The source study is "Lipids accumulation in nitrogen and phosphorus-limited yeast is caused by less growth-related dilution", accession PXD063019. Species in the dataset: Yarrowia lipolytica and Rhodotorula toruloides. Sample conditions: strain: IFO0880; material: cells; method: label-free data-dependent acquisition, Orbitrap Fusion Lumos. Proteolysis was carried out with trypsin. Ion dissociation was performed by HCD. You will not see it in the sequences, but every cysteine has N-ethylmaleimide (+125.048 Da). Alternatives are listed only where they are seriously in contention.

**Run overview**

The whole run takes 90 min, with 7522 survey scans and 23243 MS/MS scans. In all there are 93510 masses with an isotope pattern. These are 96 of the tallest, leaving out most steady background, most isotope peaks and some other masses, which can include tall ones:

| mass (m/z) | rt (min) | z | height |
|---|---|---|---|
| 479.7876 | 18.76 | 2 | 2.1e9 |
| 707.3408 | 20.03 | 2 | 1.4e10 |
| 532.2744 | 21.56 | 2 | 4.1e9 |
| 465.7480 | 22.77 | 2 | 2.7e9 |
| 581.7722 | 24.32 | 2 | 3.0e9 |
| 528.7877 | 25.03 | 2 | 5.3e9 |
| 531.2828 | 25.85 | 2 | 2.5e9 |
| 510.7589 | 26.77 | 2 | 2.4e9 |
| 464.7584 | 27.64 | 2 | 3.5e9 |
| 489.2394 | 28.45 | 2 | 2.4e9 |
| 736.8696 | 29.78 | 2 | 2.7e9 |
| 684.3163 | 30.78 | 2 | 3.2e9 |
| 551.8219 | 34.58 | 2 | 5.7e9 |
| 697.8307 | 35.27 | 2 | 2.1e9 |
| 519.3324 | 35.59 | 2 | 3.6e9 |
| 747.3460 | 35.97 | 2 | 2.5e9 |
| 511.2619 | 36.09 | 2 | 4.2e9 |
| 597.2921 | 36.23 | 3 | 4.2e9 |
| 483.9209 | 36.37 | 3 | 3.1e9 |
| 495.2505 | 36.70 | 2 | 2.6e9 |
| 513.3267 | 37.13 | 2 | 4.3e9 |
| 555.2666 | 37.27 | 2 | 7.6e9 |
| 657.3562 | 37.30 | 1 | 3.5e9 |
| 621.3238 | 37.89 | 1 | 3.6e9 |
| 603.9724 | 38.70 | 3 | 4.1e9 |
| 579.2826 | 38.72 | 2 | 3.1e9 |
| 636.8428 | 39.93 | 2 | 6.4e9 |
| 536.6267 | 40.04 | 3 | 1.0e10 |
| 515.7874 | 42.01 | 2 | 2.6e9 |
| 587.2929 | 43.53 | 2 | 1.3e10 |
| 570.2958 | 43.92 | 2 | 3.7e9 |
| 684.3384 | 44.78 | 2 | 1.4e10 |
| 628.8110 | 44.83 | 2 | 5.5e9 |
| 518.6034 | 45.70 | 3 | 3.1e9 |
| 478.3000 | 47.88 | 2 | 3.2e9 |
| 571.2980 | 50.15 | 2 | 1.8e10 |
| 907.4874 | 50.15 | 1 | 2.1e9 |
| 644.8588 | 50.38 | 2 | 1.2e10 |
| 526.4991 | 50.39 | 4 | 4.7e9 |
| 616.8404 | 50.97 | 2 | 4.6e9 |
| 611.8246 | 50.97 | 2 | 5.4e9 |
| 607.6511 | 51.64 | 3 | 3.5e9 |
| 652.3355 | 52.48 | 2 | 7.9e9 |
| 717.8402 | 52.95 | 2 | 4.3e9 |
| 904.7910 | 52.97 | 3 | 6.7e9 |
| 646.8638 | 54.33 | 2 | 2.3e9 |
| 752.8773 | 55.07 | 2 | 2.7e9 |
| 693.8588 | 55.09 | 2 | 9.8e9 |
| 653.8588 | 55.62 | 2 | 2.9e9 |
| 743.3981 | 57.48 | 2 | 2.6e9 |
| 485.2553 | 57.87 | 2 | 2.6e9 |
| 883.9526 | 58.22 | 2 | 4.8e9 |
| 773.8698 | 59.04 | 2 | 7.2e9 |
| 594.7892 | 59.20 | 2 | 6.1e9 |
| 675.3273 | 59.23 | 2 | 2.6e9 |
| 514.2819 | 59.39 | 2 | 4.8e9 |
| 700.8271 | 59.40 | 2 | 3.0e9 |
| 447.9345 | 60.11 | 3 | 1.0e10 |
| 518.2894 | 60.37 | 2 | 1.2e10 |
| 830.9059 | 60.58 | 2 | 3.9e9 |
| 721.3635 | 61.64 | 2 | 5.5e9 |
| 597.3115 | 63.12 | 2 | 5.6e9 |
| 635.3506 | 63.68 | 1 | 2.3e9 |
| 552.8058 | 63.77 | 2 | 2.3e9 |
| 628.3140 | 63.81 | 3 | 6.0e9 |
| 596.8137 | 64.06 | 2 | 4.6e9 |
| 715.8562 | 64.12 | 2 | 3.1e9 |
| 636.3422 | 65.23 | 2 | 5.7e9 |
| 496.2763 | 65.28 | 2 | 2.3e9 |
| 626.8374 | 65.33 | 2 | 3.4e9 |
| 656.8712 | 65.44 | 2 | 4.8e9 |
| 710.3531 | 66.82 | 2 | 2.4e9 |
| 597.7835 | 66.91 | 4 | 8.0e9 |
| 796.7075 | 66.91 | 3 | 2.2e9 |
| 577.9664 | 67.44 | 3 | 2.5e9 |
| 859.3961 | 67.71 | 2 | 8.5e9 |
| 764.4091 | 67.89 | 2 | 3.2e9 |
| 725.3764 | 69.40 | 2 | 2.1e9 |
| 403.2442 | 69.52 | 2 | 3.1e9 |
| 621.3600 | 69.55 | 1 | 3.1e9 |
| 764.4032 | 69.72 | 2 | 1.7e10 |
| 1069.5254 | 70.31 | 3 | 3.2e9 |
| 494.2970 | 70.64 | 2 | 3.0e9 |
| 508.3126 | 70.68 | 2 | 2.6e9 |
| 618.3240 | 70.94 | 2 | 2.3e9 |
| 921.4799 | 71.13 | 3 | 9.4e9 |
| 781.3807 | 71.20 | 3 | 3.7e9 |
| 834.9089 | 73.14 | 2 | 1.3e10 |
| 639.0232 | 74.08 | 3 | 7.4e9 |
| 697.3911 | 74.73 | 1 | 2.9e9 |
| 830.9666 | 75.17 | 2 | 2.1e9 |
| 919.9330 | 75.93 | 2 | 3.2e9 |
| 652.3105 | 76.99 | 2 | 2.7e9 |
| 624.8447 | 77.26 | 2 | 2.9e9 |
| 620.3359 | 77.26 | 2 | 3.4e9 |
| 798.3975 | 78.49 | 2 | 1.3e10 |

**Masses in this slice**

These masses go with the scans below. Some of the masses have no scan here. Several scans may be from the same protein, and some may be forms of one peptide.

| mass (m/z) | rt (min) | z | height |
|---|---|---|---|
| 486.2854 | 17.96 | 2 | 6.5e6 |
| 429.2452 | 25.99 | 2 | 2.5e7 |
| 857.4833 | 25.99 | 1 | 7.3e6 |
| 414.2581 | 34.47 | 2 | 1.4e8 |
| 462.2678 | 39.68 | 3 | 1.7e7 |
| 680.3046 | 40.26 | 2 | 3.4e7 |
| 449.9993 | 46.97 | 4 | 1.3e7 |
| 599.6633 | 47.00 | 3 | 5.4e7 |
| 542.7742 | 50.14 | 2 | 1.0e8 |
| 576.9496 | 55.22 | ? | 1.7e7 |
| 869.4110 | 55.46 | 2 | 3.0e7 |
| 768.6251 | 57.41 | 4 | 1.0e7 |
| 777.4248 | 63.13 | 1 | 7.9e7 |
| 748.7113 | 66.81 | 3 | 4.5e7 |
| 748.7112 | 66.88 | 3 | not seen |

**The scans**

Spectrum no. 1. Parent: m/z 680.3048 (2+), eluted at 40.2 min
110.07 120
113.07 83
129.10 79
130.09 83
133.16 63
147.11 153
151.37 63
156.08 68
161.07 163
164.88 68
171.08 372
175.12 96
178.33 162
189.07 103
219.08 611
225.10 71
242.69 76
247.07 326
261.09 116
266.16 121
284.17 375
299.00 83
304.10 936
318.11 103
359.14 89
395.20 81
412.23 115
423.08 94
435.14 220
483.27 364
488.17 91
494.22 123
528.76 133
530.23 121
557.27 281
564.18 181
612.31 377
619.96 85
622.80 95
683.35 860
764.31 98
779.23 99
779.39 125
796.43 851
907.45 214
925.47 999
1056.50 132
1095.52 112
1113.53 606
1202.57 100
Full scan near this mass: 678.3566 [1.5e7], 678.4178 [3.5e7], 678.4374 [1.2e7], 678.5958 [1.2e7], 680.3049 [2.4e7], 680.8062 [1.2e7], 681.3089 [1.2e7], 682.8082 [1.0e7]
Sequence: DMGMELAEAQHK (99%)
Protein: BY PROTMAP: gi|342320215|gb|EGU12157.1| Proteophosphoglycan 5 [Rhodotorula glutinis ATCC 204091] (FGENESH: predicted gene_11.172, A0A0K3CMY0)
Assigned peaks: 110.07 [immonium H] | 129.10 [y1-H2O] | 130.09 [y1-NH3] | 147.11 [y1] | 161.07 [int MG-CO] | 189.07 [int MG] | 219.08 [a2] | 247.07 [b2] | 261.09 [int ME] | 266.16 [y2-H2O] | 284.17 [y2] | 304.10 [b3] | 318.11 [int GME] | 395.20 [y3-NH3] | 412.23 [y3] | 435.14 [b4] | 483.27 [y4] | 528.76 [y9²⁺] | 557.27 [y10²⁺] | 564.18 [b5] | 612.31 [y5] | 622.80 [y11²⁺] | 683.35 [y6] | 796.43 [y7] | 907.45 [y8-H2O] | 925.47 [y8] | 1056.50 [y9] | 1095.52 [y10-H2O] | 1113.53 [y10]

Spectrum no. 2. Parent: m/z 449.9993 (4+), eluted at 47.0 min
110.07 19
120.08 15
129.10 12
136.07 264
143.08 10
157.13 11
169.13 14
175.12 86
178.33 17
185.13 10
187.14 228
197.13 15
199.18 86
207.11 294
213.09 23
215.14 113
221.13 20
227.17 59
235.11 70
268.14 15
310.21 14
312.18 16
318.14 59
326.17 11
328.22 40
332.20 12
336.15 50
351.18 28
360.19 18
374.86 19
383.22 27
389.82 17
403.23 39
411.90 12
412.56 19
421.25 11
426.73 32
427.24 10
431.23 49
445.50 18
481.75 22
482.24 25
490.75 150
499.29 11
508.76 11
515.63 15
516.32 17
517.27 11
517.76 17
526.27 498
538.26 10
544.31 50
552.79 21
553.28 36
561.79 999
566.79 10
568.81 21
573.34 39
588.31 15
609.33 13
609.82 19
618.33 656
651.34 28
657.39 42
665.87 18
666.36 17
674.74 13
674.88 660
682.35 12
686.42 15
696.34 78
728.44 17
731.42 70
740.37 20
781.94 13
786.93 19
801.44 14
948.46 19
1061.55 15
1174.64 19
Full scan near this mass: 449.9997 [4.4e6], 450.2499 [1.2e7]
Sequence: AYTLLLAAQRPSEAHR (99%)
Protein: Nucleoporin nup189 (FGENESH: predicted gene_14.92, A0A0K3CTW7)
Assigned peaks: 110.07 [immonium H] | 136.07 [immonium Y] | 143.08 [int AA] | 157.13 [int LA-CO] | 175.12 [y1] | 185.13 [int LA] | 187.14 [int TL-CO] | 197.13 [int TL-H2O] | 199.18 [int LL-CO] | 207.11 [a2] | 215.14 [int TL] | 227.17 [int LL] | 235.11 [b2] | 310.21 [int TLL-H2O] | 312.18 [y2] | 318.14 [b3-H2O] | 328.22 [int TLL] | 336.15 [b3] | 351.18 [y9³⁺] | 374.86 [y10³⁺] | 383.22 [y3] | 412.56 [y11³⁺] | 426.73 [y7²⁺] | 427.24 [int AAQR] | 431.23 [b4-H2O] | 445.50 [prec-H2O⁴⁺] | 481.75 [y8-H2O²⁺] | 482.24 [y8-NH3²⁺] | 490.75 [y8²⁺] | 517.76 [y9-NH3²⁺] | 526.27 [y9²⁺] | 544.31 [b5-H2O] | 552.79 [y10-H2O²⁺] | 553.28 [y10-NH3²⁺] | 561.79 [y10²⁺] | 609.33 [y11-H2O²⁺] | 609.82 [y11-NH3²⁺] | 618.33 [y11²⁺] | 657.39 [b6-H2O] | 665.87 [y12-H2O²⁺] | 666.36 [y12-NH3²⁺] | 674.88 [y12²⁺] | 696.34 [y6] | 728.44 [b7-H2O] | 731.42 [y13²⁺] | 781.94 [y14²⁺]

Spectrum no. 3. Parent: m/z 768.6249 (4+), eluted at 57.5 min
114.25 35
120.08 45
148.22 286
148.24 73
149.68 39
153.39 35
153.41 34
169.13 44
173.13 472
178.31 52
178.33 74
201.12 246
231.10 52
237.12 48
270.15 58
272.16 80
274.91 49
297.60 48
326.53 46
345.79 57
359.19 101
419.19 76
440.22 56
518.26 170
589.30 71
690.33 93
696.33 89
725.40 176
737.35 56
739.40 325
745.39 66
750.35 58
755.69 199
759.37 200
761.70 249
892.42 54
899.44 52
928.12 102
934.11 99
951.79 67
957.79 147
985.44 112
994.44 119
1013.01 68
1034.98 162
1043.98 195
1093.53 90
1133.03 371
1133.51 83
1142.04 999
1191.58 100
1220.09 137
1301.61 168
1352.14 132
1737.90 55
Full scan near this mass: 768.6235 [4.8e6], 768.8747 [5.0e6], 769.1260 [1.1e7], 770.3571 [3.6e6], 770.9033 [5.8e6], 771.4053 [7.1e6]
Sequence: unknown

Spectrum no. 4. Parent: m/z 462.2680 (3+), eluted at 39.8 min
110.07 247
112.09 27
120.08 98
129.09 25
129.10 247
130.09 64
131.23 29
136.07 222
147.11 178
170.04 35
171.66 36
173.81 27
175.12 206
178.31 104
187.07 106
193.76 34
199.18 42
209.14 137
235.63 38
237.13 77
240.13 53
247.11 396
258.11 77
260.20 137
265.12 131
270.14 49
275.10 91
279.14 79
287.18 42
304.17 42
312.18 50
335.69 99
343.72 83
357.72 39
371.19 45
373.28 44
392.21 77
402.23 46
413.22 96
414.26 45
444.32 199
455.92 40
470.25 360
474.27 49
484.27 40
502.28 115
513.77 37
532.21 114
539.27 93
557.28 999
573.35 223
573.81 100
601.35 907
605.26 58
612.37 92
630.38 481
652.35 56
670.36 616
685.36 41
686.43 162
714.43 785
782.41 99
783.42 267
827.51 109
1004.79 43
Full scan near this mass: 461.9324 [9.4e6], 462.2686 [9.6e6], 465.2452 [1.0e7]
Sequence: FRPTVILSGTHR isolated at M+1 (99%)
Protein: Protein arginine N-methyltransferase (FGENESH: predicted gene_1.567, A0A0K3CC19)
Assigned peaks: 110.07 [immonium H] | 112.09 [immonium R-NH3] | 120.08 [immonium F] | 175.12 [y1] | 235.63 [y4²⁺] | 270.14 [y5-H2O²⁺] | 279.14 [y5²⁺] | 304.17 [b2] | 312.18 [y2] | 335.69 [y6²⁺] | 357.72 [b6²⁺] | 413.22 [y3] | 414.26 [b7²⁺] | 470.25 [y4] | 484.27 [b4-H2O] | 502.28 [b4] | 539.27 [y5-H2O] | 557.28 [y5] | 573.35 [a5] | 601.35 [b5] | 652.35 [y6-H2O] | 670.36 [y6] | 686.43 [a6] | 714.43 [b6] | 827.51 [b7]

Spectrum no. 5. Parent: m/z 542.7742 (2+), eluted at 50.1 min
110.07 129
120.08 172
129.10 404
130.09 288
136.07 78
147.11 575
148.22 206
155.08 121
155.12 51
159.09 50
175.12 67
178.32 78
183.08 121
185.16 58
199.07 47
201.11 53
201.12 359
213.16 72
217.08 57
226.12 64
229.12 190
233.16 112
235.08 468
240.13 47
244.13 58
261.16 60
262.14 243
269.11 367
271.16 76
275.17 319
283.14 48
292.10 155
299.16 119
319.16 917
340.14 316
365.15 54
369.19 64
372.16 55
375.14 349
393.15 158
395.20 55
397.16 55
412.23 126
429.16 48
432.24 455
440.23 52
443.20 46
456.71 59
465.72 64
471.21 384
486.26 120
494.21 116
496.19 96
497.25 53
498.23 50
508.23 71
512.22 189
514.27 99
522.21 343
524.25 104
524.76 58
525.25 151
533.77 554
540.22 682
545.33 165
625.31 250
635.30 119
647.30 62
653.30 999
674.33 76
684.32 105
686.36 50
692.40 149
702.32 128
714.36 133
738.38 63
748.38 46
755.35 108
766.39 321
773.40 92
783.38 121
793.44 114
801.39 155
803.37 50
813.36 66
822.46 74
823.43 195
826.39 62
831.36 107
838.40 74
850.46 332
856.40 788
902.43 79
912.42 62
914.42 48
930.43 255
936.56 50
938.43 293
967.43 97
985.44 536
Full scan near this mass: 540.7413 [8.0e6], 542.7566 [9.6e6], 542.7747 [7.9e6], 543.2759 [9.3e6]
Sequence: unassigned

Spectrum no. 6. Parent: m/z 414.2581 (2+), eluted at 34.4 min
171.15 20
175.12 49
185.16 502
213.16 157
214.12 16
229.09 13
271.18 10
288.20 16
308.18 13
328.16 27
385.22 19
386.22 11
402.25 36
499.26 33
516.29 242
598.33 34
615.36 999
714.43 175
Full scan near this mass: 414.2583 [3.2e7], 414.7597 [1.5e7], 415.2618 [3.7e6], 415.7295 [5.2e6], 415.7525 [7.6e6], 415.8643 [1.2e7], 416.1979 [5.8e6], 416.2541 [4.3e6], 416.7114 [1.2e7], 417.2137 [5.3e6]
Sequence: LVVNNIR (99%)
Protein: FGENESH: predicted gene_8.50 protein (FGENESH: predicted gene_8.50, A0A0K3CF58)
Assigned peaks: 175.12 [y1] | 185.16 [a2] | 213.16 [b2] | 214.12 [int VN] | 229.09 [int NN] | 271.18 [y2-NH3] | 288.20 [y2] | 308.18 [y5²⁺] | 328.16 [int VNN] | 385.22 [y3-NH3] | 402.25 [y3] | 499.26 [y4-NH3] | 516.29 [y4] | 598.33 [y5-NH3] | 615.36 [y5] | 714.43 [y6]

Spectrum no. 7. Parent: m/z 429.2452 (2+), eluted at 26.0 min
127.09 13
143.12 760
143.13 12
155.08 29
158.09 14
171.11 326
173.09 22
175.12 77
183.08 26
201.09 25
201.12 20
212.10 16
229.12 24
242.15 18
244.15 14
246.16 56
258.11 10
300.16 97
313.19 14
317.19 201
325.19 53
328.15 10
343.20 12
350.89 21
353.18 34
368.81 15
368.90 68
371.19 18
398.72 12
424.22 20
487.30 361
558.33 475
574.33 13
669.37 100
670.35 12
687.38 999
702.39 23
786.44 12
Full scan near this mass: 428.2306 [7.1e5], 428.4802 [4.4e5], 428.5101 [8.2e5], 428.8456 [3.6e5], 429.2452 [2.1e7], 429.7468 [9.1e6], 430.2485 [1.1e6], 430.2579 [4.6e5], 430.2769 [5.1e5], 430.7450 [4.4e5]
Sequence: AVEAGLAAR (99%)
Protein: Nucleoporin nup189 (FGENESH: predicted gene_14.92, A0A0K3CTW7)
Assigned peaks: 143.12 [a2] | 158.09 [y1-NH3] | 171.11 [b2] | 173.09 [int EA-CO] | 175.12 [y1] | 183.08 [int EA-H2O] | 201.09 [int EA] | 201.12 [int VE-CO] | 229.12 [int VE] | 242.15 [int AGL] | 244.15 [y5²⁺] | 246.16 [y2] | 258.11 [int EAG] | 300.16 [b3] | 313.19 [int AGLA] | 317.19 [y3] | 343.20 [a4] | 353.18 [b4-H2O] | 371.19 [b4] | 487.30 [y5] | 558.33 [y6] | 669.37 [y7-H2O] | 670.35 [y7-NH3] | 687.38 [y7] | 786.44 [y8]

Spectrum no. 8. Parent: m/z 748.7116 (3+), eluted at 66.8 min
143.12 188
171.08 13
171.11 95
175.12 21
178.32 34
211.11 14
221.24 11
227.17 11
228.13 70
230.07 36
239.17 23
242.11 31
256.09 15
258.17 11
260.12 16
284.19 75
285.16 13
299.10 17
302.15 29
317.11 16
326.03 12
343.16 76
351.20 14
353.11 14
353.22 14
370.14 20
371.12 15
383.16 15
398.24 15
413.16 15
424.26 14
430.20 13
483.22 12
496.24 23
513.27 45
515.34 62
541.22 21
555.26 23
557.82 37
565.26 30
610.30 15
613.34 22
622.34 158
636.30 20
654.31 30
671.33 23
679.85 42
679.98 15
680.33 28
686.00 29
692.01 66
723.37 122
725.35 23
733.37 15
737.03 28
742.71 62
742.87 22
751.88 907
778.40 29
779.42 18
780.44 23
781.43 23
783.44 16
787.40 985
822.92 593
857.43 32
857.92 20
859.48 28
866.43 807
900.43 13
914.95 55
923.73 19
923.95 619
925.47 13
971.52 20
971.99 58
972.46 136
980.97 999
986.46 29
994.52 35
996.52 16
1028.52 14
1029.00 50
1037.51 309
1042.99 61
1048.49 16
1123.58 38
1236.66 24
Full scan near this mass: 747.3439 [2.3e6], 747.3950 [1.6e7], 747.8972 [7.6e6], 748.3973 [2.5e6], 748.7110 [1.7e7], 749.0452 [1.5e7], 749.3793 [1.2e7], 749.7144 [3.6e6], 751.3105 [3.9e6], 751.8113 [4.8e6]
Sequence: GILNDSAAGSDEGASVVADALRR (99%)
Protein: Nucleoporin nup189 (FGENESH: predicted gene_14.92, A0A0K3CTW7)
Assigned peaks: 143.12 [a2] | 171.11 [b2] | 175.12 [y1] | 227.17 [int IL] | 228.13 [int LN] | 230.07 [int ND] | 258.17 [y4²⁺] | 284.19 [b3] | 299.10 [int NDS-H2O] | 317.11 [int NDS] | 343.16 [int LND] | 351.20 [y6²⁺] | 398.24 [b4] | 496.24 [b5-NH3] | 513.27 [b5] | 515.34 [y4] | 557.82 [y11²⁺] | 613.34 [y5-NH3] | 622.34 [y12²⁺] | 654.31 [b7-NH3] | 671.33 [b7] | 679.85 [y13²⁺] | 692.01 [y21³⁺] | 723.37 [y14²⁺] | 725.35 [b8-NH3] | 742.71 [prec-H2O³⁺] | 751.88 [y15²⁺] | 778.40 [y16-H2O²⁺] | 783.44 [y7-NH3] | 787.40 [y16²⁺] | 822.92 [y17²⁺] | 857.43 [y18-H2O²⁺] | 857.92 [y18-NH3²⁺] | 866.43 [y18²⁺] | 914.95 [y19-H2O²⁺] | 923.95 [y19²⁺] | 972.46 [y20-NH3²⁺] | 980.97 [y20²⁺] | 1029.00 [y21-NH3²⁺] | 1037.51 [y21²⁺]

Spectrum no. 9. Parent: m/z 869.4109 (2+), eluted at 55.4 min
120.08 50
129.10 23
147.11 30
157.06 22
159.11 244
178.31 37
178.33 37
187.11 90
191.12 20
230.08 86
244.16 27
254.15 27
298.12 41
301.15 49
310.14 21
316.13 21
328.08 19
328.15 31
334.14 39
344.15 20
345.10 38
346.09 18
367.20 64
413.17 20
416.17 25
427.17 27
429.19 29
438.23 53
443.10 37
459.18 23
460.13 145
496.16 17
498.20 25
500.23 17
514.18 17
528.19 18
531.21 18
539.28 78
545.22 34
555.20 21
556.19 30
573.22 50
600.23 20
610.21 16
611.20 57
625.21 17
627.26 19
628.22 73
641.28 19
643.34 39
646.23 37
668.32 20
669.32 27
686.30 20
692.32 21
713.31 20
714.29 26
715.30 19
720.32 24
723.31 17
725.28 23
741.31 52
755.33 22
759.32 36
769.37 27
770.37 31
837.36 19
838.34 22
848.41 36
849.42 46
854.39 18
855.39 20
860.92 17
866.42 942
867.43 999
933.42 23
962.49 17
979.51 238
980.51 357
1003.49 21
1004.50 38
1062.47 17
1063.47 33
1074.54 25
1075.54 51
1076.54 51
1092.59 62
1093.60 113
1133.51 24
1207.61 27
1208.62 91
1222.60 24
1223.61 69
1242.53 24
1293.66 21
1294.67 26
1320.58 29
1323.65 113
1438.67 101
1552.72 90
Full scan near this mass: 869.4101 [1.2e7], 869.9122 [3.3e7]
Sequence: SVNDDDLLPTETAGYK (99%)
Protein: Rho GDP-dissociation inhibitor (AAT19DRAFT_15022, A0A061ARP6)
Assigned peaks: 129.10 [y1-H2O] | 147.11 [y1] | 159.11 [a2] | 187.11 [b2] | 301.15 [b3] | 310.14 [int PTE-H2O] | 328.15 [int PTE] | 344.15 [int DDL] | 345.10 [int NDD] | 346.09 [int DDD] | 367.20 [y3] | 416.17 [b4] | 429.19 [int PTET] | 438.23 [y4] | 460.13 [int NDDD] | 500.23 [int PTETA] | 514.18 [b5-NH3] | 531.21 [b5] | 539.28 [y5] | 628.22 [b6-H2O] | 646.23 [b6] | 668.32 [y6] | 741.31 [b7-H2O] | 759.32 [b7] | 769.37 [y7] | 848.41 [y8-H2O] | 854.39 [b8-H2O] | 866.42 [y8] | 867.43 [y8 13C] | 962.49 [y9-NH3] | 979.51 [y9] | 1092.59 [y10] | 1207.61 [y11]

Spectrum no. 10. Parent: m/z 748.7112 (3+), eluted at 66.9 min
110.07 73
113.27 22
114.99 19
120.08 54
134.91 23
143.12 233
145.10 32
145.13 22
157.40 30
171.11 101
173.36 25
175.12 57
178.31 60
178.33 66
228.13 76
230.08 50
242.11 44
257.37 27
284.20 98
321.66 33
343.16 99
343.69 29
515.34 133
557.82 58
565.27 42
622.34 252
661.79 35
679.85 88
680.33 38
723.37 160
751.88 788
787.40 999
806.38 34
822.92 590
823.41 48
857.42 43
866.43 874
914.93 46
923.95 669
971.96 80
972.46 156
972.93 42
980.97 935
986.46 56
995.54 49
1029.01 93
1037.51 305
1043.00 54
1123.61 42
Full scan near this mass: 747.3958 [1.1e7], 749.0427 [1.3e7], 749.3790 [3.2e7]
Same precursor as scan 8 and at about the same time. Recurring here: that scan's y14²⁺, y15²⁺, y16²⁺, y17²⁺, y18²⁺, y19²⁺, y20²⁺ and y21²⁺.
Sequence: GILNDSAAGSDEGASVVADALRR (99%)
Protein: Nucleoporin nup189 (FGENESH: predicted gene_14.92, A0A0K3CTW7)
Assigned peaks: 143.12 [a2] | 171.11 [b2] | 175.12 [y1] | 228.13 [int LN] | 230.08 [int ND] | 284.20 [b3] | 343.16 [int LND] | 515.34 [y4] | 557.82 [y11²⁺] | 622.34 [y12²⁺] | 679.85 [y13²⁺] | 723.37 [y14²⁺] | 751.88 [y15²⁺] | 787.40 [y16²⁺] | 822.92 [y17²⁺] | 857.42 [y18-H2O²⁺] | 866.43 [y18²⁺] | 914.93 [y19-H2O²⁺] | 923.95 [y19²⁺] | 971.96 [y20-H2O²⁺] | 972.46 [y20-NH3²⁺] | 980.97 [y20²⁺] | 1029.01 [y21-NH3²⁺] | 1037.51 [y21²⁺]

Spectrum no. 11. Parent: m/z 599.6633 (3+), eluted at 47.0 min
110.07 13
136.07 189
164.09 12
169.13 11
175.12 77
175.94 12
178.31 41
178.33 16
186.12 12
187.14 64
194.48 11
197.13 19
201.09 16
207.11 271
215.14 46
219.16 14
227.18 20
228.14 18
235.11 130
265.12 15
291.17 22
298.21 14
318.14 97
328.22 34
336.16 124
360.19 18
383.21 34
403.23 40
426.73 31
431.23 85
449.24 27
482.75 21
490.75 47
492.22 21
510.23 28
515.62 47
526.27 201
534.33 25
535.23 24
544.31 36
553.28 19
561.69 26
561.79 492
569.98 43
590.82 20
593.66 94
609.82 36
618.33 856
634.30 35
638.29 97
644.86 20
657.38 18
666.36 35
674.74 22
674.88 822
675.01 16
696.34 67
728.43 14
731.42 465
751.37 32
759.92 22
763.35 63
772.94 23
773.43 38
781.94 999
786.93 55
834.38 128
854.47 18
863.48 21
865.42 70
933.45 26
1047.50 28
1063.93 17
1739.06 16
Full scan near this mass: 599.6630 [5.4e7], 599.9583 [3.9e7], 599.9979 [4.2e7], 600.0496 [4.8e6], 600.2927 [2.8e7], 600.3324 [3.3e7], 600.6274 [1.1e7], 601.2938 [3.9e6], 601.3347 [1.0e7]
The same neutral mass as scan 2, in a different charge state and at about the same time. The peaks in common include scan 2's y7²⁺, y8²⁺, y9²⁺, y10²⁺, y11²⁺, y12²⁺, y13²⁺ and y14²⁺.
Sequence: AYTLLLAAQRPSEAHR (99%)
Protein: Nucleoporin nup189 (FGENESH: predicted gene_14.92, A0A0K3CTW7)
Assigned peaks: 110.07 [immonium H] | 136.07 [immonium Y] | 175.12 [y1] | 187.14 [int TL-CO] | 197.13 [int TL-H2O] | 201.09 [int EA] | 207.11 [a2] | 215.14 [int TL] | 227.18 [int LL] | 235.11 [b2] | 265.12 [int YT] | 298.21 [int LLA] | 318.14 [b3-H2O] | 328.22 [int TLL] | 336.16 [b3] | 383.21 [y3] | 426.73 [y7²⁺] | 431.23 [b4-H2O] | 449.24 [b4] | 490.75 [y8²⁺] | 526.27 [y9²⁺] | 544.31 [b5-H2O] | 553.28 [y10-NH3²⁺] | 561.79 [y10²⁺] | 593.66 [prec-H2O³⁺] | 609.82 [y11-NH3²⁺] | 618.33 [y11²⁺] | 666.36 [y12-NH3²⁺] | 674.88 [y12²⁺] | 696.34 [y6] | 728.43 [b7-H2O] | 731.42 [y13²⁺] | 772.94 [y14-H2O²⁺] | 773.43 [y14-NH3²⁺] | 781.94 [y14²⁺] | 854.47 [y15-H2O²⁺] | 863.48 [y15²⁺]
Looks chimeric with: DHASVQINVAEVDESGK, 3+, precursor 599.96. Ions: 291.17 [y3] | 510.23 [b5] | 535.23 [y5] | 634.30 [y6] | 638.29 [b6] | 763.35 [y7] | 834.38 [y8] | 865.42 [b8] | 933.45 [y9] | 1047.50 [y10]

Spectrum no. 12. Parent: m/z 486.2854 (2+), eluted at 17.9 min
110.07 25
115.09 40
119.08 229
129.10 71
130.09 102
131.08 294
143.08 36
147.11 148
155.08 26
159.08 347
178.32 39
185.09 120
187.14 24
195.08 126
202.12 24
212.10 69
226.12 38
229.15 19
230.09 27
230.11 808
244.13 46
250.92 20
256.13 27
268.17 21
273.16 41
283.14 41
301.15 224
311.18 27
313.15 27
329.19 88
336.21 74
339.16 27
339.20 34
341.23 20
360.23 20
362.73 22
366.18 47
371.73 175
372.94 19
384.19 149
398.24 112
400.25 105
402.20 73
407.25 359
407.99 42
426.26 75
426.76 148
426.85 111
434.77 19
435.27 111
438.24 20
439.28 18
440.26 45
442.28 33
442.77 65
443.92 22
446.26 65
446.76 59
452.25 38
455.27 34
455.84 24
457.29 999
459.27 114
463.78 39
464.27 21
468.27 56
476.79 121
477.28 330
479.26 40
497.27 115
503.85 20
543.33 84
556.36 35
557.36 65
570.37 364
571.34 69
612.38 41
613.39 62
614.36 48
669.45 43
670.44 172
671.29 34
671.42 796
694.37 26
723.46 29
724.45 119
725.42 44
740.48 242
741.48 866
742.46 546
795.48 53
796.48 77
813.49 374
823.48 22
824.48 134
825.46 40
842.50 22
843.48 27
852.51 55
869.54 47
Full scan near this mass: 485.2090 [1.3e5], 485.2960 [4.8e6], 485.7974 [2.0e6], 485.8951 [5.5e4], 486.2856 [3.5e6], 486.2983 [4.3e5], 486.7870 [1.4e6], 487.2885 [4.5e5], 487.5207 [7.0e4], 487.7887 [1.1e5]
Sequence: SAAATLPGRK (99%)
Protein: BY PROTMAP: gi|342320215|gb|EGU12157.1| Proteophosphoglycan 5 [Rhodotorula glutinis ATCC 204091] (FGENESH: predicted gene_11.172, A0A0K3CMY0)
Assigned peaks: 115.09 [int AA-CO] | 129.10 [y1-H2O] | 130.09 [y1-NH3] | 131.08 [a2] | 143.08 [int AA] | 147.11 [y1] | 155.08 [int PG] | 159.08 [b2] | 202.12 [a3] | 212.10 [b3-H2O] | 226.12 [int AAT-H2O] | 230.11 [b3] | 244.13 [int AAT] | 268.17 [int LPG] | 273.16 [a4] | 283.14 [b4-H2O] | 301.15 [b4] | 336.21 [y6²⁺] | 360.23 [y3] | 362.73 [y7-H2O²⁺] | 371.73 [y7²⁺] | 384.19 [b5-H2O] | 398.24 [y8-H2O²⁺] | 402.20 [b5] | 407.25 [y8²⁺] | 439.28 [y4-H2O] | 440.26 [y4-NH3] | 442.77 [y9²⁺] | 457.29 [y4] | 477.28 [prec-H2O²⁺] | 497.27 [b6-H2O] | 570.37 [y5] | 671.42 [y6] | 724.45 [y7-H2O] | 725.42 [y7-NH3] | 742.46 [y7] | 795.48 [y8-H2O] | 813.49 [y8] | 825.46 [b9]

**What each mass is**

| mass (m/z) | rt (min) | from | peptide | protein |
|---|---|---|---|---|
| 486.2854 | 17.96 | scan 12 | SAAATLPGRK | BY PROTMAP: gi|342320215|gb|EGU12157.1| Proteophosphoglycan 5 [Rhodotorula glutinis ATCC 204091] (A0A0K3CMY0) |
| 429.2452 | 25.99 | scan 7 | AVEAGLAAR | Nucleoporin nup189 (A0A0K3CTW7) |
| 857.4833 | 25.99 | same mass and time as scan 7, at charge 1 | AVEAGLAAR | Nucleoporin nup189 (A0A0K3CTW7) |
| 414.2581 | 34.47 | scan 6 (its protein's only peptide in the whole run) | LVVNNIR | FGENESH: predicted gene_8.50 protein (A0A0K3CF58) (rests on one peptide) |
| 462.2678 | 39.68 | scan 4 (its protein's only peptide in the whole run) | FRPTVILSGTHR isolated at M+1 | Protein arginine N-methyltransferase (A0A0K3CC19) (rests on one peptide) |
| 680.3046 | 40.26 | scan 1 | DMGMELAEAQHK | BY PROTMAP: gi|342320215|gb|EGU12157.1| Proteophosphoglycan 5 [Rhodotorula glutinis ATCC 204091] (A0A0K3CMY0) |
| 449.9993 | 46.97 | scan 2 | AYTLLLAAQRPSEAHR | Nucleoporin nup189 (A0A0K3CTW7) |
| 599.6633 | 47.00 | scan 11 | AYTLLLAAQRPSEAHR | Nucleoporin nup189 (A0A0K3CTW7) |
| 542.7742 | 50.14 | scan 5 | unknown | - |
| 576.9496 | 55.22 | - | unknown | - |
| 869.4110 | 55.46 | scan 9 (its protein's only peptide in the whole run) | SVNDDDLLPTETAGYK | Rho GDP-dissociation inhibitor (A0A061ARP6) (rests on one peptide) |
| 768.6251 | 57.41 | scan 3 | unknown | - |
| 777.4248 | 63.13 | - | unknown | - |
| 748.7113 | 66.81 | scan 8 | GILNDSAAGSDEGASVVADALRR | Nucleoporin nup189 (A0A0K3CTW7) |
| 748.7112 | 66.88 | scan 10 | GILNDSAAGSDEGASVVADALRR | Nucleoporin nup189 (A0A0K3CTW7) |

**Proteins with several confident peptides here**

- Scans 1 and 12: 2 peptides of BY PROTMAP: gi|342320215|gb|EGU12157.1| Proteophosphoglycan 5 [Rhodotorula glutinis ATCC 204091] (FGENESH: predicted gene_11.172, A0A0K3CMY0). These scans cover residues 536-547 and 800-809 of its 1021 residues.
- Scans 2, 7, 8, 10 and 11: 3 peptides of Nucleoporin nup189 (FGENESH: predicted gene_14.92, A0A0K3CTW7). These scans cover residues 225-233, 570-592 and 800-815 of its 982 residues.